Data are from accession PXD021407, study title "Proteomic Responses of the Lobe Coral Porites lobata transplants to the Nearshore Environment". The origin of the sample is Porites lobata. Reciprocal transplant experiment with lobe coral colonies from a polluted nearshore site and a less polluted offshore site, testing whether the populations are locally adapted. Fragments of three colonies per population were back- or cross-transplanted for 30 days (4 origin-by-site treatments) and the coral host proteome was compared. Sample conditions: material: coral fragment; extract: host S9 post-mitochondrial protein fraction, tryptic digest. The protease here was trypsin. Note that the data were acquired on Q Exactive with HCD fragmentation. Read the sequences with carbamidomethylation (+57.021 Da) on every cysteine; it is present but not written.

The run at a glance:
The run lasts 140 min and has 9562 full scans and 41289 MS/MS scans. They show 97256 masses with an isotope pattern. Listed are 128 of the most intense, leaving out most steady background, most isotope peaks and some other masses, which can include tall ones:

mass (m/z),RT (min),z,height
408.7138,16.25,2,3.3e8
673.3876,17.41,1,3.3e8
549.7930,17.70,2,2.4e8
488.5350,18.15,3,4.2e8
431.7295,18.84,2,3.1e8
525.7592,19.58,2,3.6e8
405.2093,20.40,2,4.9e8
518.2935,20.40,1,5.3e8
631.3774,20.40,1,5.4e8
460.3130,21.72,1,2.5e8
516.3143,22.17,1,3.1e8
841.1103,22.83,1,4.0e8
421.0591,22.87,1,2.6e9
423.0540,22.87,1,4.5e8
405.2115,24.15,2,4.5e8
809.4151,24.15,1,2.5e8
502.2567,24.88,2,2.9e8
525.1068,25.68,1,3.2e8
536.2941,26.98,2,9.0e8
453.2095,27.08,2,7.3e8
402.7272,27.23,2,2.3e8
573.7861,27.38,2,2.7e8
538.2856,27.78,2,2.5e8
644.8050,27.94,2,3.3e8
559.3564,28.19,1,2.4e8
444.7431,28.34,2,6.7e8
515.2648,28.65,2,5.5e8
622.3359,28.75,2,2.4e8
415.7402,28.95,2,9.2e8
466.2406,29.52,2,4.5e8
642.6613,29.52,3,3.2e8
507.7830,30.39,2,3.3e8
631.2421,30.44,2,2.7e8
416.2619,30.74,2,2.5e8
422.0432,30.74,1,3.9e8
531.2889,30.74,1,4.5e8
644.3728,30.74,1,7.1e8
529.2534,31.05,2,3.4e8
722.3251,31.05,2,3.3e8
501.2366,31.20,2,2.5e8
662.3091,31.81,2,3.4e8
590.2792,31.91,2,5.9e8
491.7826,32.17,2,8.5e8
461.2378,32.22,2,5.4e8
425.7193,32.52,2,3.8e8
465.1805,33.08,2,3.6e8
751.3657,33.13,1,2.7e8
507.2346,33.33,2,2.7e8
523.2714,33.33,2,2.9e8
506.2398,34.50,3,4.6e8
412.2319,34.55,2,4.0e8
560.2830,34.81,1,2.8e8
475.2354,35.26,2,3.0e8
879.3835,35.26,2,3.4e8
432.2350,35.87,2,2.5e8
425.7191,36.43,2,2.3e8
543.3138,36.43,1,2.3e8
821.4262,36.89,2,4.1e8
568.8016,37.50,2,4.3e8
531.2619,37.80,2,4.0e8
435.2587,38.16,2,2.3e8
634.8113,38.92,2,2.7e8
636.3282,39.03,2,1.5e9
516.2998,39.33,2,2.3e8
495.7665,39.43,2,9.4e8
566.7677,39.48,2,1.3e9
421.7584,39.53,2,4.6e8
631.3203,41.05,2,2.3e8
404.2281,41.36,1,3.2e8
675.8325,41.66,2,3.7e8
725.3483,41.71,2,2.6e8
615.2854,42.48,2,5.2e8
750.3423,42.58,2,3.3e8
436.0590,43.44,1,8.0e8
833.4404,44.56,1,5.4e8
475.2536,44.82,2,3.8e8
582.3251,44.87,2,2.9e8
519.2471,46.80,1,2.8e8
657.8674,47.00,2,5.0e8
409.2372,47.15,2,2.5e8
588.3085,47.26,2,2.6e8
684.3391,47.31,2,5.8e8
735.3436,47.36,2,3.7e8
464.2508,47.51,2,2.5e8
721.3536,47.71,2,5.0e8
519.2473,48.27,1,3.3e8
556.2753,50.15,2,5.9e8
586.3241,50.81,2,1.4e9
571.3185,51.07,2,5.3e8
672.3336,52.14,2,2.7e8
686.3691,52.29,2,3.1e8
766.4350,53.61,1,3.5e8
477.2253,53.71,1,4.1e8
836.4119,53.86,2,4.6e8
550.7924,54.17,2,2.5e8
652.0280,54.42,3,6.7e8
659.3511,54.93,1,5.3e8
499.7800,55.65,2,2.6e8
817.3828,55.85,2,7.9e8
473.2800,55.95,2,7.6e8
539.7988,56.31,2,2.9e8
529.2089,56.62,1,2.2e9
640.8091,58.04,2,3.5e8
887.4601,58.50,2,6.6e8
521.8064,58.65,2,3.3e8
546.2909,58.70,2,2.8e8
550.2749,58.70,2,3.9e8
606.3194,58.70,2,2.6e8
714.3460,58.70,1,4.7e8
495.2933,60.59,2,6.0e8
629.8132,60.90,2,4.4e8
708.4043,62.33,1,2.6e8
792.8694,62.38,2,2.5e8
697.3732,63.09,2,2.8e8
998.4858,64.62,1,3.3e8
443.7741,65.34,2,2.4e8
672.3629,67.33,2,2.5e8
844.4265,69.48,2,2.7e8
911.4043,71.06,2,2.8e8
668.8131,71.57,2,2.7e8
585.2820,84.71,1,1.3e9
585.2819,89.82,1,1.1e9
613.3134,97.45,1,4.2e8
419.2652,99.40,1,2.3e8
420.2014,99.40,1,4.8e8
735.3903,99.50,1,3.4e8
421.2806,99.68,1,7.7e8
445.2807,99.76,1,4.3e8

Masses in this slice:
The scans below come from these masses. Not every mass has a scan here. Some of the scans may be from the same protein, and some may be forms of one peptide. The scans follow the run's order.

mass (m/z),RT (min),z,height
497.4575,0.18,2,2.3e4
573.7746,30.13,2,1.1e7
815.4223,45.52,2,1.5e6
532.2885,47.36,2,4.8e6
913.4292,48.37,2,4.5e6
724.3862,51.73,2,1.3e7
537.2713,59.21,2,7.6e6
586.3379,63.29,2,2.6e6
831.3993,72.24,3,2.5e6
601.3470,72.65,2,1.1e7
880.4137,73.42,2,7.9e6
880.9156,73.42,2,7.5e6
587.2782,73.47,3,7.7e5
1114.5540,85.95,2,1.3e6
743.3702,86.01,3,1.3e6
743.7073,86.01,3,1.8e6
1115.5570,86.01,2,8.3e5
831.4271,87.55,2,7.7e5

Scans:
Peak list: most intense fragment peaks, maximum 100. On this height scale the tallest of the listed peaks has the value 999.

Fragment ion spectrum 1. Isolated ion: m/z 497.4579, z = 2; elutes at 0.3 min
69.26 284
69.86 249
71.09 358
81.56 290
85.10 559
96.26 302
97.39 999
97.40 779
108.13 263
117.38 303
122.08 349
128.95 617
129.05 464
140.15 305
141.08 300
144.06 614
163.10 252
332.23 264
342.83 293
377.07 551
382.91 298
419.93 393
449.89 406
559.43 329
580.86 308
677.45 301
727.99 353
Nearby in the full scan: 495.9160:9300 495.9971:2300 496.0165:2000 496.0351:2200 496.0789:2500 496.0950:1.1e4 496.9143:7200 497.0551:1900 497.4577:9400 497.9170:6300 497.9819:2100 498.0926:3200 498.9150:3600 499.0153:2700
ID: none found

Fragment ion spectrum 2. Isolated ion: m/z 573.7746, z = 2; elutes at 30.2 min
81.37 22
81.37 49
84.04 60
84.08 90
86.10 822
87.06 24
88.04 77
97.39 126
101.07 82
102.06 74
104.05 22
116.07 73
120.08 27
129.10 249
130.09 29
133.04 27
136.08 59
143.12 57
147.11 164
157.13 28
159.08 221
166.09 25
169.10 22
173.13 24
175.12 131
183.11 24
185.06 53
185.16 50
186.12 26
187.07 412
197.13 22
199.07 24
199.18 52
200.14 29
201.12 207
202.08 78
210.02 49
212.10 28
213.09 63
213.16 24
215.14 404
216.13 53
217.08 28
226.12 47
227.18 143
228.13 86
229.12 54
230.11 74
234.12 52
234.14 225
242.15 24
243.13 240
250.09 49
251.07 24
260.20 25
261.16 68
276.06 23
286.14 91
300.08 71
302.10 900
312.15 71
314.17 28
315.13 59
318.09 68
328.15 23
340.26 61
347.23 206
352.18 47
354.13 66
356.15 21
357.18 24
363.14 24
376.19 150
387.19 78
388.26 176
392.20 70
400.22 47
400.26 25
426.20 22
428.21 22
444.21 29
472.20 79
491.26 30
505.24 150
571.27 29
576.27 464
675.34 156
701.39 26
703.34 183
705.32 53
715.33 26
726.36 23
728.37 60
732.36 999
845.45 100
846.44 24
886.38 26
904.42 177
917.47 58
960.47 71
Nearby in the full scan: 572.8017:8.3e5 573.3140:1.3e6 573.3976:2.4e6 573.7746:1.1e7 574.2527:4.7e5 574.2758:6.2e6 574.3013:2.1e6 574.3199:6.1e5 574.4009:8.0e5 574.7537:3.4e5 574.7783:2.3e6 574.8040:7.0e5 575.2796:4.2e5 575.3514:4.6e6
ID: DADIGVAESNR
ID confidence: 0.99
Also possible: -
Protein: Band 7 domain-containing protein (PLOB_00011449, A0ABN8NHJ8)
Fragment annotation: y1 = 175.12 | y3 = 376.19 | y4 = 505.24 | y5 = 576.27 | y6 = 675.34 | y7 = 732.36 | y8 = 845.45 | y9 = 960.47 | b2 = 187.07 | b3 = 302.10 | b5 = 472.20 | b6 = 571.27 | y7-NH3 = 715.33 | a1 = 88.04 | a2 = 159.08 | a5 = 444.21 | int. ES-H2O = 199.07 | int. DI-CO = 201.12 | int. SN = 202.08 | int. ES = 217.08 | int. GVA = 228.13 | int. DI = 229.12 | int. DIG = 286.14 | int. ADIG = 357.18 | int. VAES = 387.19 | Imm-E-H2O = 84.04 | Imm-L/I = 86.10 | Imm-N = 87.06 | Imm-E = 102.06

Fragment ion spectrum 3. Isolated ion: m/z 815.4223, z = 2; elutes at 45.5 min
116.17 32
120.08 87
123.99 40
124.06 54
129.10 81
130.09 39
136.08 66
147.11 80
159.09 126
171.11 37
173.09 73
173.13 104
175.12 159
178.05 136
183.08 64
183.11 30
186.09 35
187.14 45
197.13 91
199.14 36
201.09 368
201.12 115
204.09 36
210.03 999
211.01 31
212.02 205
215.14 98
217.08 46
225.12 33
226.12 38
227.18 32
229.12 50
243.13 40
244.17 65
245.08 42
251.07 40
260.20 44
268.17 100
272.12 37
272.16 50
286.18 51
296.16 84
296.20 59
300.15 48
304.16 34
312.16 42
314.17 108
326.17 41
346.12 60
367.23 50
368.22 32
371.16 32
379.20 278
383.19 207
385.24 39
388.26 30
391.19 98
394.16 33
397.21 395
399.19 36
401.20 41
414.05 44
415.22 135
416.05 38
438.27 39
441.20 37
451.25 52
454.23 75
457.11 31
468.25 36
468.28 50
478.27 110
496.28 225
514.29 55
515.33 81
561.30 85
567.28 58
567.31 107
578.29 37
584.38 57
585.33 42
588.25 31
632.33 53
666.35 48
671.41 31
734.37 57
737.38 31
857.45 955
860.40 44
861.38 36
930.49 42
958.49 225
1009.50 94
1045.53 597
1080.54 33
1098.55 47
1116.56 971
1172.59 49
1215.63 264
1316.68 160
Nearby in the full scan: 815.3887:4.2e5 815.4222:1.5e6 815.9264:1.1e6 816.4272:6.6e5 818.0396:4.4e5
ID: EALTVASTPQAGLSER
ID confidence: 0.90
Also possible: -
Protein: Dynactin subunit 2 (PLOB_00041221, A0ABN8PBH8)
Fragment annotation: y1 = 175.12 | y2 = 304.16 | y3 = 391.19 | y5 = 561.30 | y6 = 632.33 | y8 = 857.45 | y9 = 958.49 | y10 = 1045.53 | y11 = 1116.56 | y12 = 1215.63 | y13 = 1316.68 | b2 = 201.09 | b3 = 314.17 | b4 = 415.22 | b5 = 514.29 | b6 = 585.33 | y11-H2O = 1098.55 | b2-H2O = 183.08 | b3-H2O = 296.16 | b4-H2O = 397.21 | b5-H2O = 496.28 | b6-H2O = 567.31 | a2 = 173.09 | a3 = 286.18 | int. VA = 171.11 | int. TV-CO = 173.13 | int. TV-H2O = 183.11 | int. LT-CO = 187.14 | int. LT-H2O = 197.13 | int. TV = 201.12 | int. LT = 215.14 | int. SE = 217.08 | int. PQ = 226.12 | int. TVA = 272.16 | int. ALTV = 385.24

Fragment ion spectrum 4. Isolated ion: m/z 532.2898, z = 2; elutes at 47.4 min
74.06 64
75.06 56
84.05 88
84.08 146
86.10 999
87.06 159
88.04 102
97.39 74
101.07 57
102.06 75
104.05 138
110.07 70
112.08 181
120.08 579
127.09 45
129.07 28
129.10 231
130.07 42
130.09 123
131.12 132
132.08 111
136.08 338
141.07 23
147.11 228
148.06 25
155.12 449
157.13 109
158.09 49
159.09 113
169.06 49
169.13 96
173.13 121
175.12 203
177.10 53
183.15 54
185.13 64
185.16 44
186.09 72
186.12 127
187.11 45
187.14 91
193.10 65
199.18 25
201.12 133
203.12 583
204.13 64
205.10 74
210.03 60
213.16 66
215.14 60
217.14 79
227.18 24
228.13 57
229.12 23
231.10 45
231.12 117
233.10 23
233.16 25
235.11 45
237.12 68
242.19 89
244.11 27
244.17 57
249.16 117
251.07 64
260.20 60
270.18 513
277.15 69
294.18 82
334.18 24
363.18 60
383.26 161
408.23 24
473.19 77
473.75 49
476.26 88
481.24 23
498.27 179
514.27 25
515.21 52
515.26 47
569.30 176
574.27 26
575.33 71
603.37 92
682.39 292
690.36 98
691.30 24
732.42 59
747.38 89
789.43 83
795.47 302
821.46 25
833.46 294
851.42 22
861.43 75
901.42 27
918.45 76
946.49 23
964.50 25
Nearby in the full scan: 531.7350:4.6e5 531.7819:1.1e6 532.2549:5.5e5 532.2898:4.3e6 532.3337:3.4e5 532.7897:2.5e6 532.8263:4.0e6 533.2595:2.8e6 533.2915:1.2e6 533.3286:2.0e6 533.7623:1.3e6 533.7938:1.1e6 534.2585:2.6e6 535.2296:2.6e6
ID: VMTETELLK
ID confidence: 0.99
Also possible: -
Protein: Band 7 domain-containing protein (PLOB_00011449, A0ABN8NHJ8)
Fragment annotation: y1 = 147.11 | y2 = 260.20 | y5 = 603.37 | y6 = 732.42 | y7 = 833.46 | y8 = 964.50 | b2 = 231.12 | b6 = 691.30 | y1-H2O = 129.10 | y1-NH3 = 130.09 | y2-H2O = 242.19 | y7-H2O(2+) = 408.23 | y8-H2O = 946.49 | y8-H2O(2+) = 473.75 | a2 = 203.12 | Imm-T = 74.06 | Imm-E-H2O = 84.05 | Imm-K-NH3 = 84.08 | Imm-L/I = 86.10 | Imm-E = 102.06 | Imm-M = 104.05

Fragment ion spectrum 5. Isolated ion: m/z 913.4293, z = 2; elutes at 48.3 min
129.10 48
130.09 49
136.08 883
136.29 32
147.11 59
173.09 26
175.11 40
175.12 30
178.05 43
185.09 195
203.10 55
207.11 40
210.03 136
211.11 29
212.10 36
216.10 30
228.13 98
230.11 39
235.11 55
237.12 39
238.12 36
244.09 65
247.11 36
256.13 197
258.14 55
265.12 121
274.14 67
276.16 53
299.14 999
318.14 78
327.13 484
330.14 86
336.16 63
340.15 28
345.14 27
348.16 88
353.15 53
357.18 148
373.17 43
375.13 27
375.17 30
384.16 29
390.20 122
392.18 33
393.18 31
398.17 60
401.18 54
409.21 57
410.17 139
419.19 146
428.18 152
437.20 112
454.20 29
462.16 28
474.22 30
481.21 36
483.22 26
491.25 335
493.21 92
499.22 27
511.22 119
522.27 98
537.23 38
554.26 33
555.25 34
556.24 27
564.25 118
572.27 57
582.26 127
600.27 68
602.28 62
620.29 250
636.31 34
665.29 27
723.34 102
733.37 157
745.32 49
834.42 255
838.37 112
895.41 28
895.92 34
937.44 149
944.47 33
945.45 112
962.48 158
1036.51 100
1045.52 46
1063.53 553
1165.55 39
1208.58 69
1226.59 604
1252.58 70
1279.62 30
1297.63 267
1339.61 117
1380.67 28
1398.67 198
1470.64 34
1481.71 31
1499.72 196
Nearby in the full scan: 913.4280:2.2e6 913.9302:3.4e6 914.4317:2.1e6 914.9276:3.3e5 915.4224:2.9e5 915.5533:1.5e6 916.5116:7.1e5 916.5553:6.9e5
ID: YYTTAYTQTLETNEK
ID confidence: 0.99
Also possible: -
Protein: Lipoxygenase domain-containing protein (PLOB_00035583, A0ABN8MXW0)
Fragment annotation: y1 = 147.11 | y2 = 276.16 | y3 = 390.20 | y4 = 491.25 | y5 = 620.29 | y6 = 733.37 | y7 = 834.42 | y8 = 962.48 | y9 = 1063.53 | y10 = 1226.59 | y11 = 1297.63 | y12 = 1398.67 | y13 = 1499.72 | b2 = 327.13 | b3 = 428.18 | b5 = 600.27 | y1-H2O = 129.10 | y1-NH3 = 130.09 | y2-H2O = 258.14 | y3-NH3 = 373.17 | y4-NH3 = 474.22 | y5-H2O = 602.28 | y8-H2O = 944.47 | y8-NH3 = 945.45 | y9-H2O = 1045.52 | y10-H2O = 1208.58 | y11-H2O = 1279.62 | y12-H2O = 1380.67 | y13-H2O = 1481.71 | b3-H2O = 410.17 | b4-H2O = 511.22 | b5-H2O = 582.26 | b6-H2O = 745.32 | a2 = 299.14 | a5 = 572.27 | int. TA = 173.09 | int. TT-CO = 175.11 | int. TT-H2O = 185.09 | int. TT = 203.10 | int. AY-CO = 207.11 | int. TQ-H2O = 212.10 | int. TN = 216.10 | int. TQ = 230.11 | int. AY = 235.11 | int. YT-CO = 237.12 | int. NE = 244.09 | int. YT-H2O = 247.11 | int. TTA-H2O = 256.13 | int. YT = 265.12 | int. TTA = 274.14 | int. TAY-H2O = 318.14 | int. TAY = 336.16 | int. ETN = 345.14 | int. YTQ-H2O = 375.17 | int. YTQ = 393.18 | int. YTTA = 437.20 | Imm-Y = 136.08

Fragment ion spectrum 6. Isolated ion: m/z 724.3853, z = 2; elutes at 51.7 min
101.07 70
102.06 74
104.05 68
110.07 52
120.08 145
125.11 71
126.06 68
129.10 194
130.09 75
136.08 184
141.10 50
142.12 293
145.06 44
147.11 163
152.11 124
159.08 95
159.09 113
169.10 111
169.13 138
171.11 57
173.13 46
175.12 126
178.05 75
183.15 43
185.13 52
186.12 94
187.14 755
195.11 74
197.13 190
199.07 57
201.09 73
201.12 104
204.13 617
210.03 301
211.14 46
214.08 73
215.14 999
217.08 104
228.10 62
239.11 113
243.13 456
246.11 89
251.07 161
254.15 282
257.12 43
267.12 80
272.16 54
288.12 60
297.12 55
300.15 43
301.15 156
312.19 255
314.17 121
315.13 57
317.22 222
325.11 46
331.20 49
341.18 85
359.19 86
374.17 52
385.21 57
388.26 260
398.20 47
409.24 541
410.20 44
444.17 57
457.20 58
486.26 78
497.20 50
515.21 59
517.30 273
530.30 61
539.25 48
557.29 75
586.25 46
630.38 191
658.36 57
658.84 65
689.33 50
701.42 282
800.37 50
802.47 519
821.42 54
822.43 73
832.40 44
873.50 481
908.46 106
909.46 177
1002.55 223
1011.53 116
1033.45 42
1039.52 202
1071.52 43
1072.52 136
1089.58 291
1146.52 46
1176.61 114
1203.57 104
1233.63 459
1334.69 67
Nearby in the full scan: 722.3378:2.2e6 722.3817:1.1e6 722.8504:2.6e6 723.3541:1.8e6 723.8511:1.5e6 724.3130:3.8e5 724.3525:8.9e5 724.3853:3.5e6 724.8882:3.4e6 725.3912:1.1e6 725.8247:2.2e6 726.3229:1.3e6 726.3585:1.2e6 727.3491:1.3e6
ID: LTGSSEATAIEAIGK
ID confidence: 0.99
Also possible: -
Protein: Band 7 domain-containing protein (PLOB_00011449, A0ABN8NHJ8)
Fragment annotation: y1 = 147.11 | y2 = 204.13 | y3 = 317.22 | y4 = 388.26 | y5 = 517.30 | y6 = 630.38 | y7 = 701.42 | y8 = 802.47 | y9 = 873.50 | y10 = 1002.55 | y11 = 1089.58 | y12 = 1176.61 | y13 = 1233.63 | y14 = 1334.69 | b2 = 215.14 | b3 = 272.16 | b4 = 359.19 | y1-H2O = 129.10 | y1-NH3 = 130.09 | y2-H2O = 186.12 | y14-H2O(2+) = 658.84 | b2-H2O = 197.13 | b3-H2O = 254.15 | b4-H2O = 341.18 | b9-H2O = 800.37 | a2 = 187.14 | a4 = 331.20 | int. GS = 145.06 | int. TG = 159.08 | int. IG = 171.11 | int. AI = 185.13 | int. SE-H2O = 199.07 | int. EA = 201.09 | int. SE = 217.08 | int. TGS-H2O = 228.10 | int. IE = 243.13 | int. TGS = 246.11 | int. SEA = 288.12 | int. AIE = 314.17 | int. AIEA = 385.21 | Imm-E = 102.06

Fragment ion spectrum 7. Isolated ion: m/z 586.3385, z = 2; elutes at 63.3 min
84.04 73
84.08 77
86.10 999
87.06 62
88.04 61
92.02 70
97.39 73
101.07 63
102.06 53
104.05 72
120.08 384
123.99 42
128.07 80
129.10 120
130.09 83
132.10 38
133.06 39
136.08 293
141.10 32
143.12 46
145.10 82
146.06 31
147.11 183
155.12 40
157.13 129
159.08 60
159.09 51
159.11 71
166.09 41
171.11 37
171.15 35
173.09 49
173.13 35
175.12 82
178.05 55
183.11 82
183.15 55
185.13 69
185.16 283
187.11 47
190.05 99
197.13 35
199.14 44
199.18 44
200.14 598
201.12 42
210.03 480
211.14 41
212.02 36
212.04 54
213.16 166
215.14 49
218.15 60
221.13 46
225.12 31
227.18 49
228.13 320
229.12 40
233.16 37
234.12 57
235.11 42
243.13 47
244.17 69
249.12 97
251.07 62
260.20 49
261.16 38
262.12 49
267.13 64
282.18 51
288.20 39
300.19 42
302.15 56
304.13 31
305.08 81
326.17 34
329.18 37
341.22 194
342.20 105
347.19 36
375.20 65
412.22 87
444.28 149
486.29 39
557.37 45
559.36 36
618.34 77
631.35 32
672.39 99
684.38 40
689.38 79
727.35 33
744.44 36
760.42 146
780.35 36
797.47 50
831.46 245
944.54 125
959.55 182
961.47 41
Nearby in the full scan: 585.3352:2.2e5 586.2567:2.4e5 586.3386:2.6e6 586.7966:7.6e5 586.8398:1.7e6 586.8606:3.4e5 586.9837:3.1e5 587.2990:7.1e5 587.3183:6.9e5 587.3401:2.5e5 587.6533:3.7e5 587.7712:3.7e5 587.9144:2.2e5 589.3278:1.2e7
ID: NLLAAASALEAK
ID confidence: 0.99
Also possible: -
Protein: Dynactin subunit 2 (PLOB_00041221, A0ABN8PBH8)
Fragment annotation: y1 = 147.11 | y2 = 218.15 | y3 = 347.19 | y6 = 618.34 | y7 = 689.38 | y8 = 760.42 | y9 = 831.46 | y10 = 944.54 | b2 = 228.13 | b3 = 341.22 | y1-H2O = 129.10 | y1-NH3 = 130.09 | y2-NH3 = 201.12 | y3-H2O = 329.18 | a1 = 87.06 | a2 = 200.14 | Imm-E-H2O = 84.04 | Imm-K-NH3 = 84.08 | Imm-L/I = 86.10 | Imm-E = 102.06

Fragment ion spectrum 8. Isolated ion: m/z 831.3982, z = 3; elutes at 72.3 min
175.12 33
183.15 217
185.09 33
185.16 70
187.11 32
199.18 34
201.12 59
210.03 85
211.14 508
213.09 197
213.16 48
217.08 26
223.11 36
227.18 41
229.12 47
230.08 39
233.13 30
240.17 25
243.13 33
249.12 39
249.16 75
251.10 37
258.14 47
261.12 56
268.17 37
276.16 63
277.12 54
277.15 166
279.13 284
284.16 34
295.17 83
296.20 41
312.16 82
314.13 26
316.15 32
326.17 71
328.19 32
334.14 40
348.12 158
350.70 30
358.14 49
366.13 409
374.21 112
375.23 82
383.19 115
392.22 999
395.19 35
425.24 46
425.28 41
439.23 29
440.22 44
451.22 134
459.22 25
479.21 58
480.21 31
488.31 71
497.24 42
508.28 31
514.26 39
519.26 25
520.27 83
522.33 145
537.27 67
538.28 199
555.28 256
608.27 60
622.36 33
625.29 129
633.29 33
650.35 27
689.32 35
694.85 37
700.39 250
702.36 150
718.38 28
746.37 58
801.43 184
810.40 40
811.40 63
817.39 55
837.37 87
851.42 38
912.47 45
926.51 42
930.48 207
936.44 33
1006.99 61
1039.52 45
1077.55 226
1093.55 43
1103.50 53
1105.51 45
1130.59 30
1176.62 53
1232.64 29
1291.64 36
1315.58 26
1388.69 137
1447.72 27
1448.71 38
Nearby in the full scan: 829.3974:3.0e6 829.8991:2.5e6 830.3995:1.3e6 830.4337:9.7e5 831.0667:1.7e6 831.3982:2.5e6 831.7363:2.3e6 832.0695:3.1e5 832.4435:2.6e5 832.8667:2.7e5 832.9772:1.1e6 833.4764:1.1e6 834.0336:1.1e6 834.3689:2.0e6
ID: YSDLPGIDNQPDVFETPDIVEK via the M+1 peak
ID confidence: 0.98
Also possible: -
Protein: Dynactin subunit 2 (PLOB_00041221, A0ABN8PBH8)
Fragment annotation: y2 = 276.16 | y3 = 375.23 | y4 = 488.31 | y6 = 700.39 | y6(2+) = 350.70 | y7 = 801.43 | y8 = 930.48 | y9 = 1077.55 | y10 = 1176.62 | y11 = 1291.64 | y12 = 1388.69 | y12(2+) = 694.85 | y18(2+) = 1006.99 | b2 = 251.10 | b3 = 366.13 | b4 = 479.21 | b6 = 633.29 | b7 = 746.37 | b10 = 1103.50 | b12 = 1315.58 | y2-H2O = 258.14 | y7-H2O(2+) = 392.22 | y8-H2O = 912.47 | b3-H2O = 348.12 | a2 = 223.11 | a4 = 451.22 | a7 = 718.38 | int. LPG = 268.17 | int. PDV = 312.16 | int. TPD = 314.13 | int. SDL = 316.15 | int. DLP = 326.17 | int. DIV = 328.19 | int. DNQ = 358.14 | int. DLPG = 383.19 | int. PDIV = 425.24 | int. QPDV = 440.22 | int. PDVF = 459.22 | int. PGIDN = 497.24 | int. PGIDNQ = 625.29 | int. PDVFET = 689.32

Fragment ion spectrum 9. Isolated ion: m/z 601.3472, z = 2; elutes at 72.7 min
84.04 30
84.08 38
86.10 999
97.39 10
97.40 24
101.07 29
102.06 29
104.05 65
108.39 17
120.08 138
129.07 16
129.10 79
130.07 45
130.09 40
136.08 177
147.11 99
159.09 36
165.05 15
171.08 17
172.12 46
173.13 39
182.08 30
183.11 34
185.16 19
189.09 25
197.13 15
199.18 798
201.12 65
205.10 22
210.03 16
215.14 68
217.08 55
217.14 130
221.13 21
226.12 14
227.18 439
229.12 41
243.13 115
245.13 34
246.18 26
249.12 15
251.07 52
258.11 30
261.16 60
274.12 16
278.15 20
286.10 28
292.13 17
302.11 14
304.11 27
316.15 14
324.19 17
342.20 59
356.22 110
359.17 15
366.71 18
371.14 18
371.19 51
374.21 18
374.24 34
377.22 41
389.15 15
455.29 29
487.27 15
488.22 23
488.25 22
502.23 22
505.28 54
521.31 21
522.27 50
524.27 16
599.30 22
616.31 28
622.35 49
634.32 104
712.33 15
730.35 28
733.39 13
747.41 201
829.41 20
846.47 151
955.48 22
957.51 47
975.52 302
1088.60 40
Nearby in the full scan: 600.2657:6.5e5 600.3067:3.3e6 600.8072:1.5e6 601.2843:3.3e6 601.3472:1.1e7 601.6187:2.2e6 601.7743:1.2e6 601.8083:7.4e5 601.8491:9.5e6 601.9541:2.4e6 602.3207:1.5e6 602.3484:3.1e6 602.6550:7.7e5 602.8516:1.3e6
ID: ILEVIEQMVK
ID confidence: 0.99
Also possible: -
Protein: Lipoxygenase domain-containing protein (PLOB_00035583, A0ABN8MXW0)
Fragment annotation: y1 = 147.11 | y2 = 246.18 | y3 = 377.22 | y4 = 505.28 | y5 = 634.32 | y6 = 747.41 | y6(2+) = 374.21 | y7 = 846.47 | y8 = 975.52 | y9 = 1088.60 | b2 = 227.18 | b3 = 356.22 | b4 = 455.29 | y1-H2O = 129.10 | y1-NH3 = 130.09 | y4-H2O = 487.27 | y5-H2O = 616.31 | y8-H2O = 957.51 | a2 = 199.18 | int. EV-CO = 201.12 | int. LE-CO = 215.14 | int. EV = 229.12 | int. LE = 243.13 | int. EQ = 258.11 | int. LEV-H2O = 324.19 | int. LEV = 342.20 | int. QMV = 359.17 | int. EQM-H2O = 371.14 | int. IEQ = 371.19 | int. EQM = 389.15 | int. EQMV = 488.22 | int. IEQM = 502.23 | Imm-E-H2O = 84.04 | Imm-K-NH3 = 84.08 | Imm-L/I = 86.10 | Imm-Q = 101.07 | Imm-E = 102.06 | Imm-M = 104.05

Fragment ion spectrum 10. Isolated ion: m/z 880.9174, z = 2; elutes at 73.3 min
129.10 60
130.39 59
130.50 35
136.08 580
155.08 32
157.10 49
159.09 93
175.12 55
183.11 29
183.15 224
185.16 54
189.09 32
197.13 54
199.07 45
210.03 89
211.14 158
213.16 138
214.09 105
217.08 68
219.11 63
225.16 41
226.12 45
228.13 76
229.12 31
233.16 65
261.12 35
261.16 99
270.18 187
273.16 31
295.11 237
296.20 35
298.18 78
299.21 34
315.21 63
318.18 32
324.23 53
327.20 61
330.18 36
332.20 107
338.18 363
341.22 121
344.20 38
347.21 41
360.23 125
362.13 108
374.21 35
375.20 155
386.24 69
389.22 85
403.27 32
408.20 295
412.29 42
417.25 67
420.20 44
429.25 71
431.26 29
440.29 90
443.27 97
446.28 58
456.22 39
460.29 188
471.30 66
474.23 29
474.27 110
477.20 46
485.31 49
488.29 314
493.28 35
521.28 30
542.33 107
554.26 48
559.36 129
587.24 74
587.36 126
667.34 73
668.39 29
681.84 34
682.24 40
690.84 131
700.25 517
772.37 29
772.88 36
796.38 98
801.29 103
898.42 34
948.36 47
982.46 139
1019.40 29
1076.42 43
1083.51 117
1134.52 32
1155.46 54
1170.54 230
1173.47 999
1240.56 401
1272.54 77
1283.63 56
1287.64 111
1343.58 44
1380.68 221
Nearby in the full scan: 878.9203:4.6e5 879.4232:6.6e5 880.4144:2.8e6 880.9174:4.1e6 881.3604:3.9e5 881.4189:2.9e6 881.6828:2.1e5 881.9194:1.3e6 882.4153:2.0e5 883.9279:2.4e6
ID: DTYPLSTWEITDYR via the M+1 peak
ID confidence: 0.99
Also possible: -
Protein: a variant or close relative of Lipoxygenase domain-containing protein (PLOB_00035583, A0ABN8MXW0)
Fragment annotation: y1 = 175.12 | y2 = 338.18 | y4 = 554.26 | y5 = 667.34 | y6 = 796.38 | y7 = 982.46 | y8 = 1083.51 | y9 = 1170.54 | y10 = 1283.63 | y11 = 1380.68 | y11(2+) = 690.84 | y12(2+) = 772.37 | b2 = 217.08 | b4 = 477.20 | y11-H2O(2+) = 681.84 | b2-H2O = 199.07 | b3-H2O = 362.13 | a2 = 189.09 | int. PLS = 298.18 | int. YPL = 374.21 | Imm-Y = 136.08 | Imm-W = 159.09 | y12(2+) iso1 = 772.88

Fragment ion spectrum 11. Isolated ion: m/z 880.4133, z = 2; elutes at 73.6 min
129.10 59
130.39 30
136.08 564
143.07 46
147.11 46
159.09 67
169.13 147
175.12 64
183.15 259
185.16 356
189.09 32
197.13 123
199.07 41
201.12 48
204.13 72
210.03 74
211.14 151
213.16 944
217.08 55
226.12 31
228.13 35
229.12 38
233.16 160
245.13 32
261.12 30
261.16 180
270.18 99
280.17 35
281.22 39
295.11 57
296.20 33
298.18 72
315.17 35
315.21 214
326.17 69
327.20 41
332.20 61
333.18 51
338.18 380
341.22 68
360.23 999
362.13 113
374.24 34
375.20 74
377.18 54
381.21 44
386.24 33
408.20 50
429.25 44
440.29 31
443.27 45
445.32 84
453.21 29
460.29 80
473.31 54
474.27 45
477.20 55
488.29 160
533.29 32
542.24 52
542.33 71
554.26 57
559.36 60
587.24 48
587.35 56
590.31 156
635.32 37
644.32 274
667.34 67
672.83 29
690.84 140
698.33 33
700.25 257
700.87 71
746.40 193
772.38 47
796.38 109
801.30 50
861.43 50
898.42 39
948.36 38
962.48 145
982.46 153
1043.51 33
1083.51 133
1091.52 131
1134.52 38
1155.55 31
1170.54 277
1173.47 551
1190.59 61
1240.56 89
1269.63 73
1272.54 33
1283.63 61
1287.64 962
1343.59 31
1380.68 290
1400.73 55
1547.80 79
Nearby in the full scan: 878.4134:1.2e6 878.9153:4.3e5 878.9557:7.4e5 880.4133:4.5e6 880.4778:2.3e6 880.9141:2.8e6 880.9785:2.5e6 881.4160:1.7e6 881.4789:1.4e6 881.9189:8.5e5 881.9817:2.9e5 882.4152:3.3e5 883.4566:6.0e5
ID: DTYPLSTWEITDYR
ID confidence: 0.99
Also possible: -
Protein: a variant or close relative of Lipoxygenase domain-containing protein (PLOB_00035583, A0ABN8MXW0)
Fragment annotation: y1 = 175.12 | y2 = 338.18 | y3 = 453.21 | y4 = 554.26 | y5 = 667.34 | y6 = 796.38 | y7 = 982.46 | y8 = 1083.51 | y9 = 1170.54 | y10 = 1283.63 | y11 = 1380.68 | y11(2+) = 690.84 | y12(2+) = 772.38 | b2 = 217.08 | b4 = 477.20 | b2-H2O = 199.07 | b3-H2O = 362.13 | a2 = 189.09 | int. PLS-H2O = 280.17 | int. PLS = 298.18 | Imm-Y = 136.08 | Imm-W = 159.09

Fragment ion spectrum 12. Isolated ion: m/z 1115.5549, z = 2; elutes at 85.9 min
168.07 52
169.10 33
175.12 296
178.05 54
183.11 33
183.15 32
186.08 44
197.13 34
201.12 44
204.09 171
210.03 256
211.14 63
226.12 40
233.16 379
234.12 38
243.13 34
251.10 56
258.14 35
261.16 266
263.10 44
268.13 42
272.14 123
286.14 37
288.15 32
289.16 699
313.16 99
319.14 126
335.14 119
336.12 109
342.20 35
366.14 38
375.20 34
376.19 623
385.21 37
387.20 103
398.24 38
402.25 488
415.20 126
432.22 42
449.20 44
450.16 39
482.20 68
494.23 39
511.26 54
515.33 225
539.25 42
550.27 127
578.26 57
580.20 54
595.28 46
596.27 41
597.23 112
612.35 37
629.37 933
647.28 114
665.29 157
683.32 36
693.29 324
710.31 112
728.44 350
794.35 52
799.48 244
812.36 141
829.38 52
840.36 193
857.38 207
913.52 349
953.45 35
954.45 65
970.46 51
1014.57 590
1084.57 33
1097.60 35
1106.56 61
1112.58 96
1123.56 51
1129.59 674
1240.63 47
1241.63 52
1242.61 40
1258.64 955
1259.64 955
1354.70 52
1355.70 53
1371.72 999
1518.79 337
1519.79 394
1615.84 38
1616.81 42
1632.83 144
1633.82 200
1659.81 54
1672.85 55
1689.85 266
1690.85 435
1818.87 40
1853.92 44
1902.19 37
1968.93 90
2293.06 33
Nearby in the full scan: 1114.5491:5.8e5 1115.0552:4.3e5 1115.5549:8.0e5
ID: LFDYGNFLEDTNAVNLINR via the M+2 peak
ID confidence: 0.99
Also possible: -
Protein: Lipoxygenase domain-containing protein (PLOB_00035583, A0ABN8MXW0)
Fragment annotation: y1 = 175.12 | y2 = 289.16 | y3 = 402.25 | y4 = 515.33 | y5 = 629.37 | y6 = 728.44 | y7 = 799.48 | y8 = 913.52 | y9 = 1014.57 | y10 = 1129.59 | y11 = 1258.64 | y12 = 1371.72 | y13 = 1518.79 | y14 = 1632.83 | y15 = 1689.85 | b2 = 261.16 | b3 = 376.19 | b4 = 539.25 | b5 = 596.27 | b6 = 710.31 | b7 = 857.38 | b8 = 970.46 | y2-NH3 = 272.14 | y5-NH3 = 612.35 | y10-NH3 = 1112.58 | y11-H2O = 1240.63 | y12-NH3 = 1354.70 | b5-H2O = 578.26 | b6-NH3 = 693.29 | b7-NH3 = 840.36 | b8-NH3 = 953.45 | a2 = 233.16 | a4 = 511.26 | a7 = 829.38 | int. LE = 243.13 | int. FD = 263.10 | int. GNF = 319.14 | int. YGN = 335.14 | int. DYG = 336.12 | int. NFL = 375.20 | int. AVNL = 398.24 | int. GNFL = 432.22 | int. DYGN = 450.16 | int. YGNF = 482.20 | b8-NH3 iso1 = 954.45 | y11-H2O iso1 = 1241.63 | y11 iso1 = 1259.64 | y12-NH3 iso1 = 1355.70 | y13 iso1 = 1519.79 | y14 iso1 = 1633.82 | y15 iso1 = 1690.85

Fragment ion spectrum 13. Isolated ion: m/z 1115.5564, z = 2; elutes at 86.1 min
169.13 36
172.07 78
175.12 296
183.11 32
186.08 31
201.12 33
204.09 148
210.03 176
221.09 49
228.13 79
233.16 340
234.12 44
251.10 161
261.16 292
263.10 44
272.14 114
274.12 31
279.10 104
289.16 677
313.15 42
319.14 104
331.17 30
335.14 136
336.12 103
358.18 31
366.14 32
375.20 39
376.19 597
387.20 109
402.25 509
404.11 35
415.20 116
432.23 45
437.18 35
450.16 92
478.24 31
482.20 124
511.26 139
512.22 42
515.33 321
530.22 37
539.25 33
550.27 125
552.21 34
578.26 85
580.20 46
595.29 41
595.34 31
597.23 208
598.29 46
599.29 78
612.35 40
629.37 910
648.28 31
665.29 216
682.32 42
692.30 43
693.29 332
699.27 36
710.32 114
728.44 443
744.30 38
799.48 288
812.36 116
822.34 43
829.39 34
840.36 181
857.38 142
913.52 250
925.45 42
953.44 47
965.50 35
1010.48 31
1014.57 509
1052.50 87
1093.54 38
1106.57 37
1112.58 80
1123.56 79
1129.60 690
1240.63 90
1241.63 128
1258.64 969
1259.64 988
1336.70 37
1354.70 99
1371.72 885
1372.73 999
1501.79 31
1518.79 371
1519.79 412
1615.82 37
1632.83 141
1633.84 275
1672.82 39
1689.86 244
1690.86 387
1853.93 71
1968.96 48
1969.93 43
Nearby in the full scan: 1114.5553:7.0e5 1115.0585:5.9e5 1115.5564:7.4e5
ID: LFDYGNFLEDTNAVNLINR via the M+2 peak
ID confidence: 0.99
Also possible: -
Protein: Lipoxygenase domain-containing protein (PLOB_00035583, A0ABN8MXW0)
Fragment annotation: y1 = 175.12 | y2 = 289.16 | y3 = 402.25 | y4 = 515.33 | y5 = 629.37 | y6 = 728.44 | y7 = 799.48 | y8 = 913.52 | y9 = 1014.57 | y10 = 1129.60 | y11 = 1258.64 | y12 = 1371.72 | y13 = 1518.79 | y14 = 1632.83 | y15 = 1689.86 | b2 = 261.16 | b3 = 376.19 | b4 = 539.25 | b6 = 710.32 | b7 = 857.38 | y2-NH3 = 272.14 | y5-NH3 = 612.35 | y11-H2O = 1240.63 | y12-NH3 = 1354.70 | y15-NH3 = 1672.82 | b3-H2O = 358.18 | b5-H2O = 578.26 | b6-H2O = 692.30 | b6-NH3 = 693.29 | b8-NH3 = 953.44 | a2 = 233.16 | a4 = 511.26 | a6 = 682.32 | a7 = 829.39 | int. GN = 172.07 | int. YG = 221.09 | int. NL = 228.13 | int. DY-CO = 251.10 | int. FD = 263.10 | int. DY = 279.10 | int. GNF = 319.14 | int. YGN = 335.14 | int. DYG = 336.12 | int. NFL = 375.20 | int. GNFL = 432.23 | int. DYGN = 450.16 | int. YGNF = 482.20 | y11-H2O iso1 = 1241.63 | y11 iso1 = 1259.64 | y12 iso1 = 1372.73 | y13 iso1 = 1519.79 | y14 iso1 = 1633.84 | y15 iso1 = 1690.86

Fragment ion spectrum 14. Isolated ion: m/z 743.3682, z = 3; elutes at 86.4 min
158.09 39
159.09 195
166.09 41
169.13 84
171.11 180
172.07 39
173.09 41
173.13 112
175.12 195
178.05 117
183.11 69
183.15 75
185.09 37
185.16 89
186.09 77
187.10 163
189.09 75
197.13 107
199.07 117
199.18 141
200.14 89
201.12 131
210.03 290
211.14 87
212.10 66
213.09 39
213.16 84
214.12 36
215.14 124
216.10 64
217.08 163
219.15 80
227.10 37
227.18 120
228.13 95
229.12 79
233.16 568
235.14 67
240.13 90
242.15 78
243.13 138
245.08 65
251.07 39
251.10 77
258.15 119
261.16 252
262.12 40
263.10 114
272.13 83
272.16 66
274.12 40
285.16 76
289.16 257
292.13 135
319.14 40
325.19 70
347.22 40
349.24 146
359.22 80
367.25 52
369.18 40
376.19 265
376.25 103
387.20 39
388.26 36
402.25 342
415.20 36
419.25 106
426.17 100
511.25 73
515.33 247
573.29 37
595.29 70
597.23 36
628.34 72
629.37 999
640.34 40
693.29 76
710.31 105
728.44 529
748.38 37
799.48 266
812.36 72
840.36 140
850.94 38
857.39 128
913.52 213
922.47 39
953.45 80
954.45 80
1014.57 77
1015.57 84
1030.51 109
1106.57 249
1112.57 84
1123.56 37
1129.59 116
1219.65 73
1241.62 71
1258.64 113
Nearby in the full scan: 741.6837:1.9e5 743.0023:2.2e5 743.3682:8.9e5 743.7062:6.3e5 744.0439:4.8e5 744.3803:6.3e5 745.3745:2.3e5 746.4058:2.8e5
ID: LFDYGNFLEDTNAVNLINR
ID confidence: 0.99
Also possible: -
Protein: Lipoxygenase domain-containing protein (PLOB_00035583, A0ABN8MXW0)
Fragment annotation: y1 = 175.12 | y2 = 289.16 | y3 = 402.25 | y4 = 515.33 | y5 = 629.37 | y6 = 728.44 | y7 = 799.48 | y8 = 913.52 | y9 = 1014.57 | y10 = 1129.59 | y11 = 1258.64 | b2 = 261.16 | b3 = 376.19 | b6 = 710.31 | b7 = 857.39 | y1-NH3 = 158.09 | y2-NH3 = 272.13 | y10-NH3 = 1112.57 | y11-NH3 = 1241.62 | b6-NH3 = 693.29 | b7-NH3 = 840.36 | b8-NH3 = 953.45 | a2 = 233.16 | int. AV = 171.11 | int. GN = 172.07 | int. NA = 186.09 | int. DT-CO = 189.09 | int. DT-H2O = 199.07 | int. LI-CO = 199.18 | int. NL-CO = 200.14 | int. VN = 214.12 | int. LE-CO = 215.14 | int. TN = 216.10 | int. DT = 217.08 | int. LI = 227.18 | int. NL = 228.13 | int. LE = 243.13 | int. ED = 245.08 | int. NF = 262.12 | int. FD = 263.10 | int. NAV = 285.16 | int. GNF = 319.14 | int. FDY = 426.17 | b8-NH3 iso1 = 954.45 | y9 iso1 = 1015.57

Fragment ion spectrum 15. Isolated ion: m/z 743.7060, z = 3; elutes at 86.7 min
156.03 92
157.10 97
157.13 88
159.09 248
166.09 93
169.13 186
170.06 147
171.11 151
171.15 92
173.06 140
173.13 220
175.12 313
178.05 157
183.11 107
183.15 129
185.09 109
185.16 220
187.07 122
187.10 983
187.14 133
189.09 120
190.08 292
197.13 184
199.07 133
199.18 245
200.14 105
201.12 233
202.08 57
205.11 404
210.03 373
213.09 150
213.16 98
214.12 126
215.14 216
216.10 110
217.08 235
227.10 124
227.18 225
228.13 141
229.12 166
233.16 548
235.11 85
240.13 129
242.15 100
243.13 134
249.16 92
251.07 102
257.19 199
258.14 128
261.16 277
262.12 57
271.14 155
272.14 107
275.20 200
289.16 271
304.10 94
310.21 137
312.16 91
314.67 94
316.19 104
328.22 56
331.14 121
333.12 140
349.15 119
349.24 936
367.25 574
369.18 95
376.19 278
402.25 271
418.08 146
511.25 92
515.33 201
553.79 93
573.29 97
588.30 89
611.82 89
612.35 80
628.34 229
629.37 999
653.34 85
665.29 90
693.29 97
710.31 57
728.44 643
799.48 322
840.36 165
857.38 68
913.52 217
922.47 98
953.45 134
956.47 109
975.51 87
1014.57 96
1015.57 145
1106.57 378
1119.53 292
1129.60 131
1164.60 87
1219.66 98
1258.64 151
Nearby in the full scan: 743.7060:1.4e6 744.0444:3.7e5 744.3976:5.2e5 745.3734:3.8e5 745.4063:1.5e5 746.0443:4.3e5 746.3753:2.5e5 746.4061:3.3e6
ID: LFDYGNFLEDTNAVNLINR via the M+1 peak
ID confidence: 0.99
Also possible: -
Protein: Lipoxygenase domain-containing protein (PLOB_00035583, A0ABN8MXW0)
Fragment annotation: y1 = 175.12 | y2 = 289.16 | y3 = 402.25 | y4 = 515.33 | y5 = 629.37 | y6 = 728.44 | y7 = 799.48 | y8 = 913.52 | y9 = 1014.57 | y10 = 1129.60 | y11 = 1258.64 | b2 = 261.16 | b3 = 376.19 | b6 = 710.31 | b7 = 857.38 | y2-NH3 = 272.14 | y5-NH3 = 612.35 | b6-NH3 = 693.29 | b7-NH3 = 840.36 | b8-NH3 = 953.45 | a2 = 233.16 | y9 iso1 = 1015.57

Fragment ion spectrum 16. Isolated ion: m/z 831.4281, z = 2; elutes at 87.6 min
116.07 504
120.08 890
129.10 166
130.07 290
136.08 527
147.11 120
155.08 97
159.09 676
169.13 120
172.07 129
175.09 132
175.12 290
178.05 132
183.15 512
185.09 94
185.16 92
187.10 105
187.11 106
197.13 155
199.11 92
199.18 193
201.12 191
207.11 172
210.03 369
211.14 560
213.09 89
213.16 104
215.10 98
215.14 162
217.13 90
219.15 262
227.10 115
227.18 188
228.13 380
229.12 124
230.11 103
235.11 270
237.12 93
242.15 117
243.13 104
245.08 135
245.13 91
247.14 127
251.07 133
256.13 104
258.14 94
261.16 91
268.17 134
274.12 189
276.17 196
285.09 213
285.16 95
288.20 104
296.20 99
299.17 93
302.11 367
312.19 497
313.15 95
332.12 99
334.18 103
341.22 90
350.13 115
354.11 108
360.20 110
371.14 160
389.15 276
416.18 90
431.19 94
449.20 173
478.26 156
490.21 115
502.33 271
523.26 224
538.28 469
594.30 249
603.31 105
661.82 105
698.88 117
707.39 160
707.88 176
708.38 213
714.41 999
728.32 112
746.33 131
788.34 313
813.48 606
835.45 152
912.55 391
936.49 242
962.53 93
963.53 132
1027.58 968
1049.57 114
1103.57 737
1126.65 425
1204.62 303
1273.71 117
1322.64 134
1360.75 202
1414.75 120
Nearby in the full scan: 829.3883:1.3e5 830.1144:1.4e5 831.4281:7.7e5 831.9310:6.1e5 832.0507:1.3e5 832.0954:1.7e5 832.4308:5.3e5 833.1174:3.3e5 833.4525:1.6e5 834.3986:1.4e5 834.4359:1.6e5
ID: WDSFVDVVPDLITR
ID confidence: 0.99
Also possible: -
Protein: Dynactin subunit 2 (PLOB_00041221, A0ABN8PBH8)
Fragment annotation: y1 = 175.12 | y2 = 276.17 | y4 = 502.33 | y6 = 714.41 | y7 = 813.48 | y8 = 912.55 | y9 = 1027.58 | y10 = 1126.65 | y11 = 1273.71 | y12 = 1360.75 | b2 = 302.11 | b3 = 389.15 | b3-H2O = 371.14 | a2 = 274.12 | int. VVP = 296.20 | int. DSF-H2O = 332.12 | int. SFV = 334.18 | int. DSF = 350.13 | int. DSFV = 449.20 | Imm-F = 120.08 | Imm-W = 159.09

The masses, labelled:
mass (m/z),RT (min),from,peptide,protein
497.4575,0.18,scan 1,no label,-
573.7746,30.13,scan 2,DADIGVAESNR,Band 7 domain-containing protein (A0ABN8NHJ8)
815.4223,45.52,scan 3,EALTVASTPQAGLSER,Dynactin subunit 2 (A0ABN8PBH8)
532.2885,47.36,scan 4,VMTETELLK,Band 7 domain-containing protein (A0ABN8NHJ8)
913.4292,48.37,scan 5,YYTTAYTQTLETNEK,Lipoxygenase domain-containing protein (A0ABN8MXW0)
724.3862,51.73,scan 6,LTGSSEATAIEAIGK,Band 7 domain-containing protein (A0ABN8NHJ8)
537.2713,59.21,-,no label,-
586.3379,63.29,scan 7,NLLAAASALEAK,Dynactin subunit 2 (A0ABN8PBH8)
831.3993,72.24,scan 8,YSDLPGIDNQPDVFETPDIVEK via the M+1 peak,Dynactin subunit 2 (A0ABN8PBH8)
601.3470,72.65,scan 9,ILEVIEQMVK,Lipoxygenase domain-containing protein (A0ABN8MXW0)
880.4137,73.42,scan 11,DTYPLSTWEITDYR,a variant or close relative of Lipoxygenase domain-containing protein (A0ABN8MXW0)
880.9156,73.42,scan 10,DTYPLSTWEITDYR via the M+1 peak,a variant or close relative of Lipoxygenase domain-containing protein (A0ABN8MXW0)
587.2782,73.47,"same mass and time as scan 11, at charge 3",DTYPLSTWEITDYR,a variant or close relative of Lipoxygenase domain-containing protein (A0ABN8MXW0)
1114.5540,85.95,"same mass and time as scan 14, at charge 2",LFDYGNFLEDTNAVNLINR,Lipoxygenase domain-containing protein (A0ABN8MXW0)
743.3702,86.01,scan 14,LFDYGNFLEDTNAVNLINR,Lipoxygenase domain-containing protein (A0ABN8MXW0)
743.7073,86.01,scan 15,LFDYGNFLEDTNAVNLINR via the M+1 peak,Lipoxygenase domain-containing protein (A0ABN8MXW0)
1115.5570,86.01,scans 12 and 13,LFDYGNFLEDTNAVNLINR via the M+2 peak,Lipoxygenase domain-containing protein (A0ABN8MXW0)
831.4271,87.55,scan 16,WDSFVDVVPDLITR,Dynactin subunit 2 (A0ABN8PBH8)

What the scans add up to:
- Scans 2, 4 and 6: 3 peptides of Band 7 domain-containing protein (PLOB_00011449, A0ABN8NHJ8). These scans cover residues 88-96, 189-199 and 332-346 of its 431 residues.
- Scans 3, 7, 8 and 16: 4 peptides of Dynactin subunit 2 (PLOB_00041221, A0ABN8PBH8). These scans cover residues 7-28, 233-248, 271-282 and 334-347 of its 423 residues.
- Scans 5, 9, 10, 11, 12, 13, 14 and 15: 4 peptides of Lipoxygenase domain-containing protein (PLOB_00035583, A0ABN8MXW0) or of its close relatives.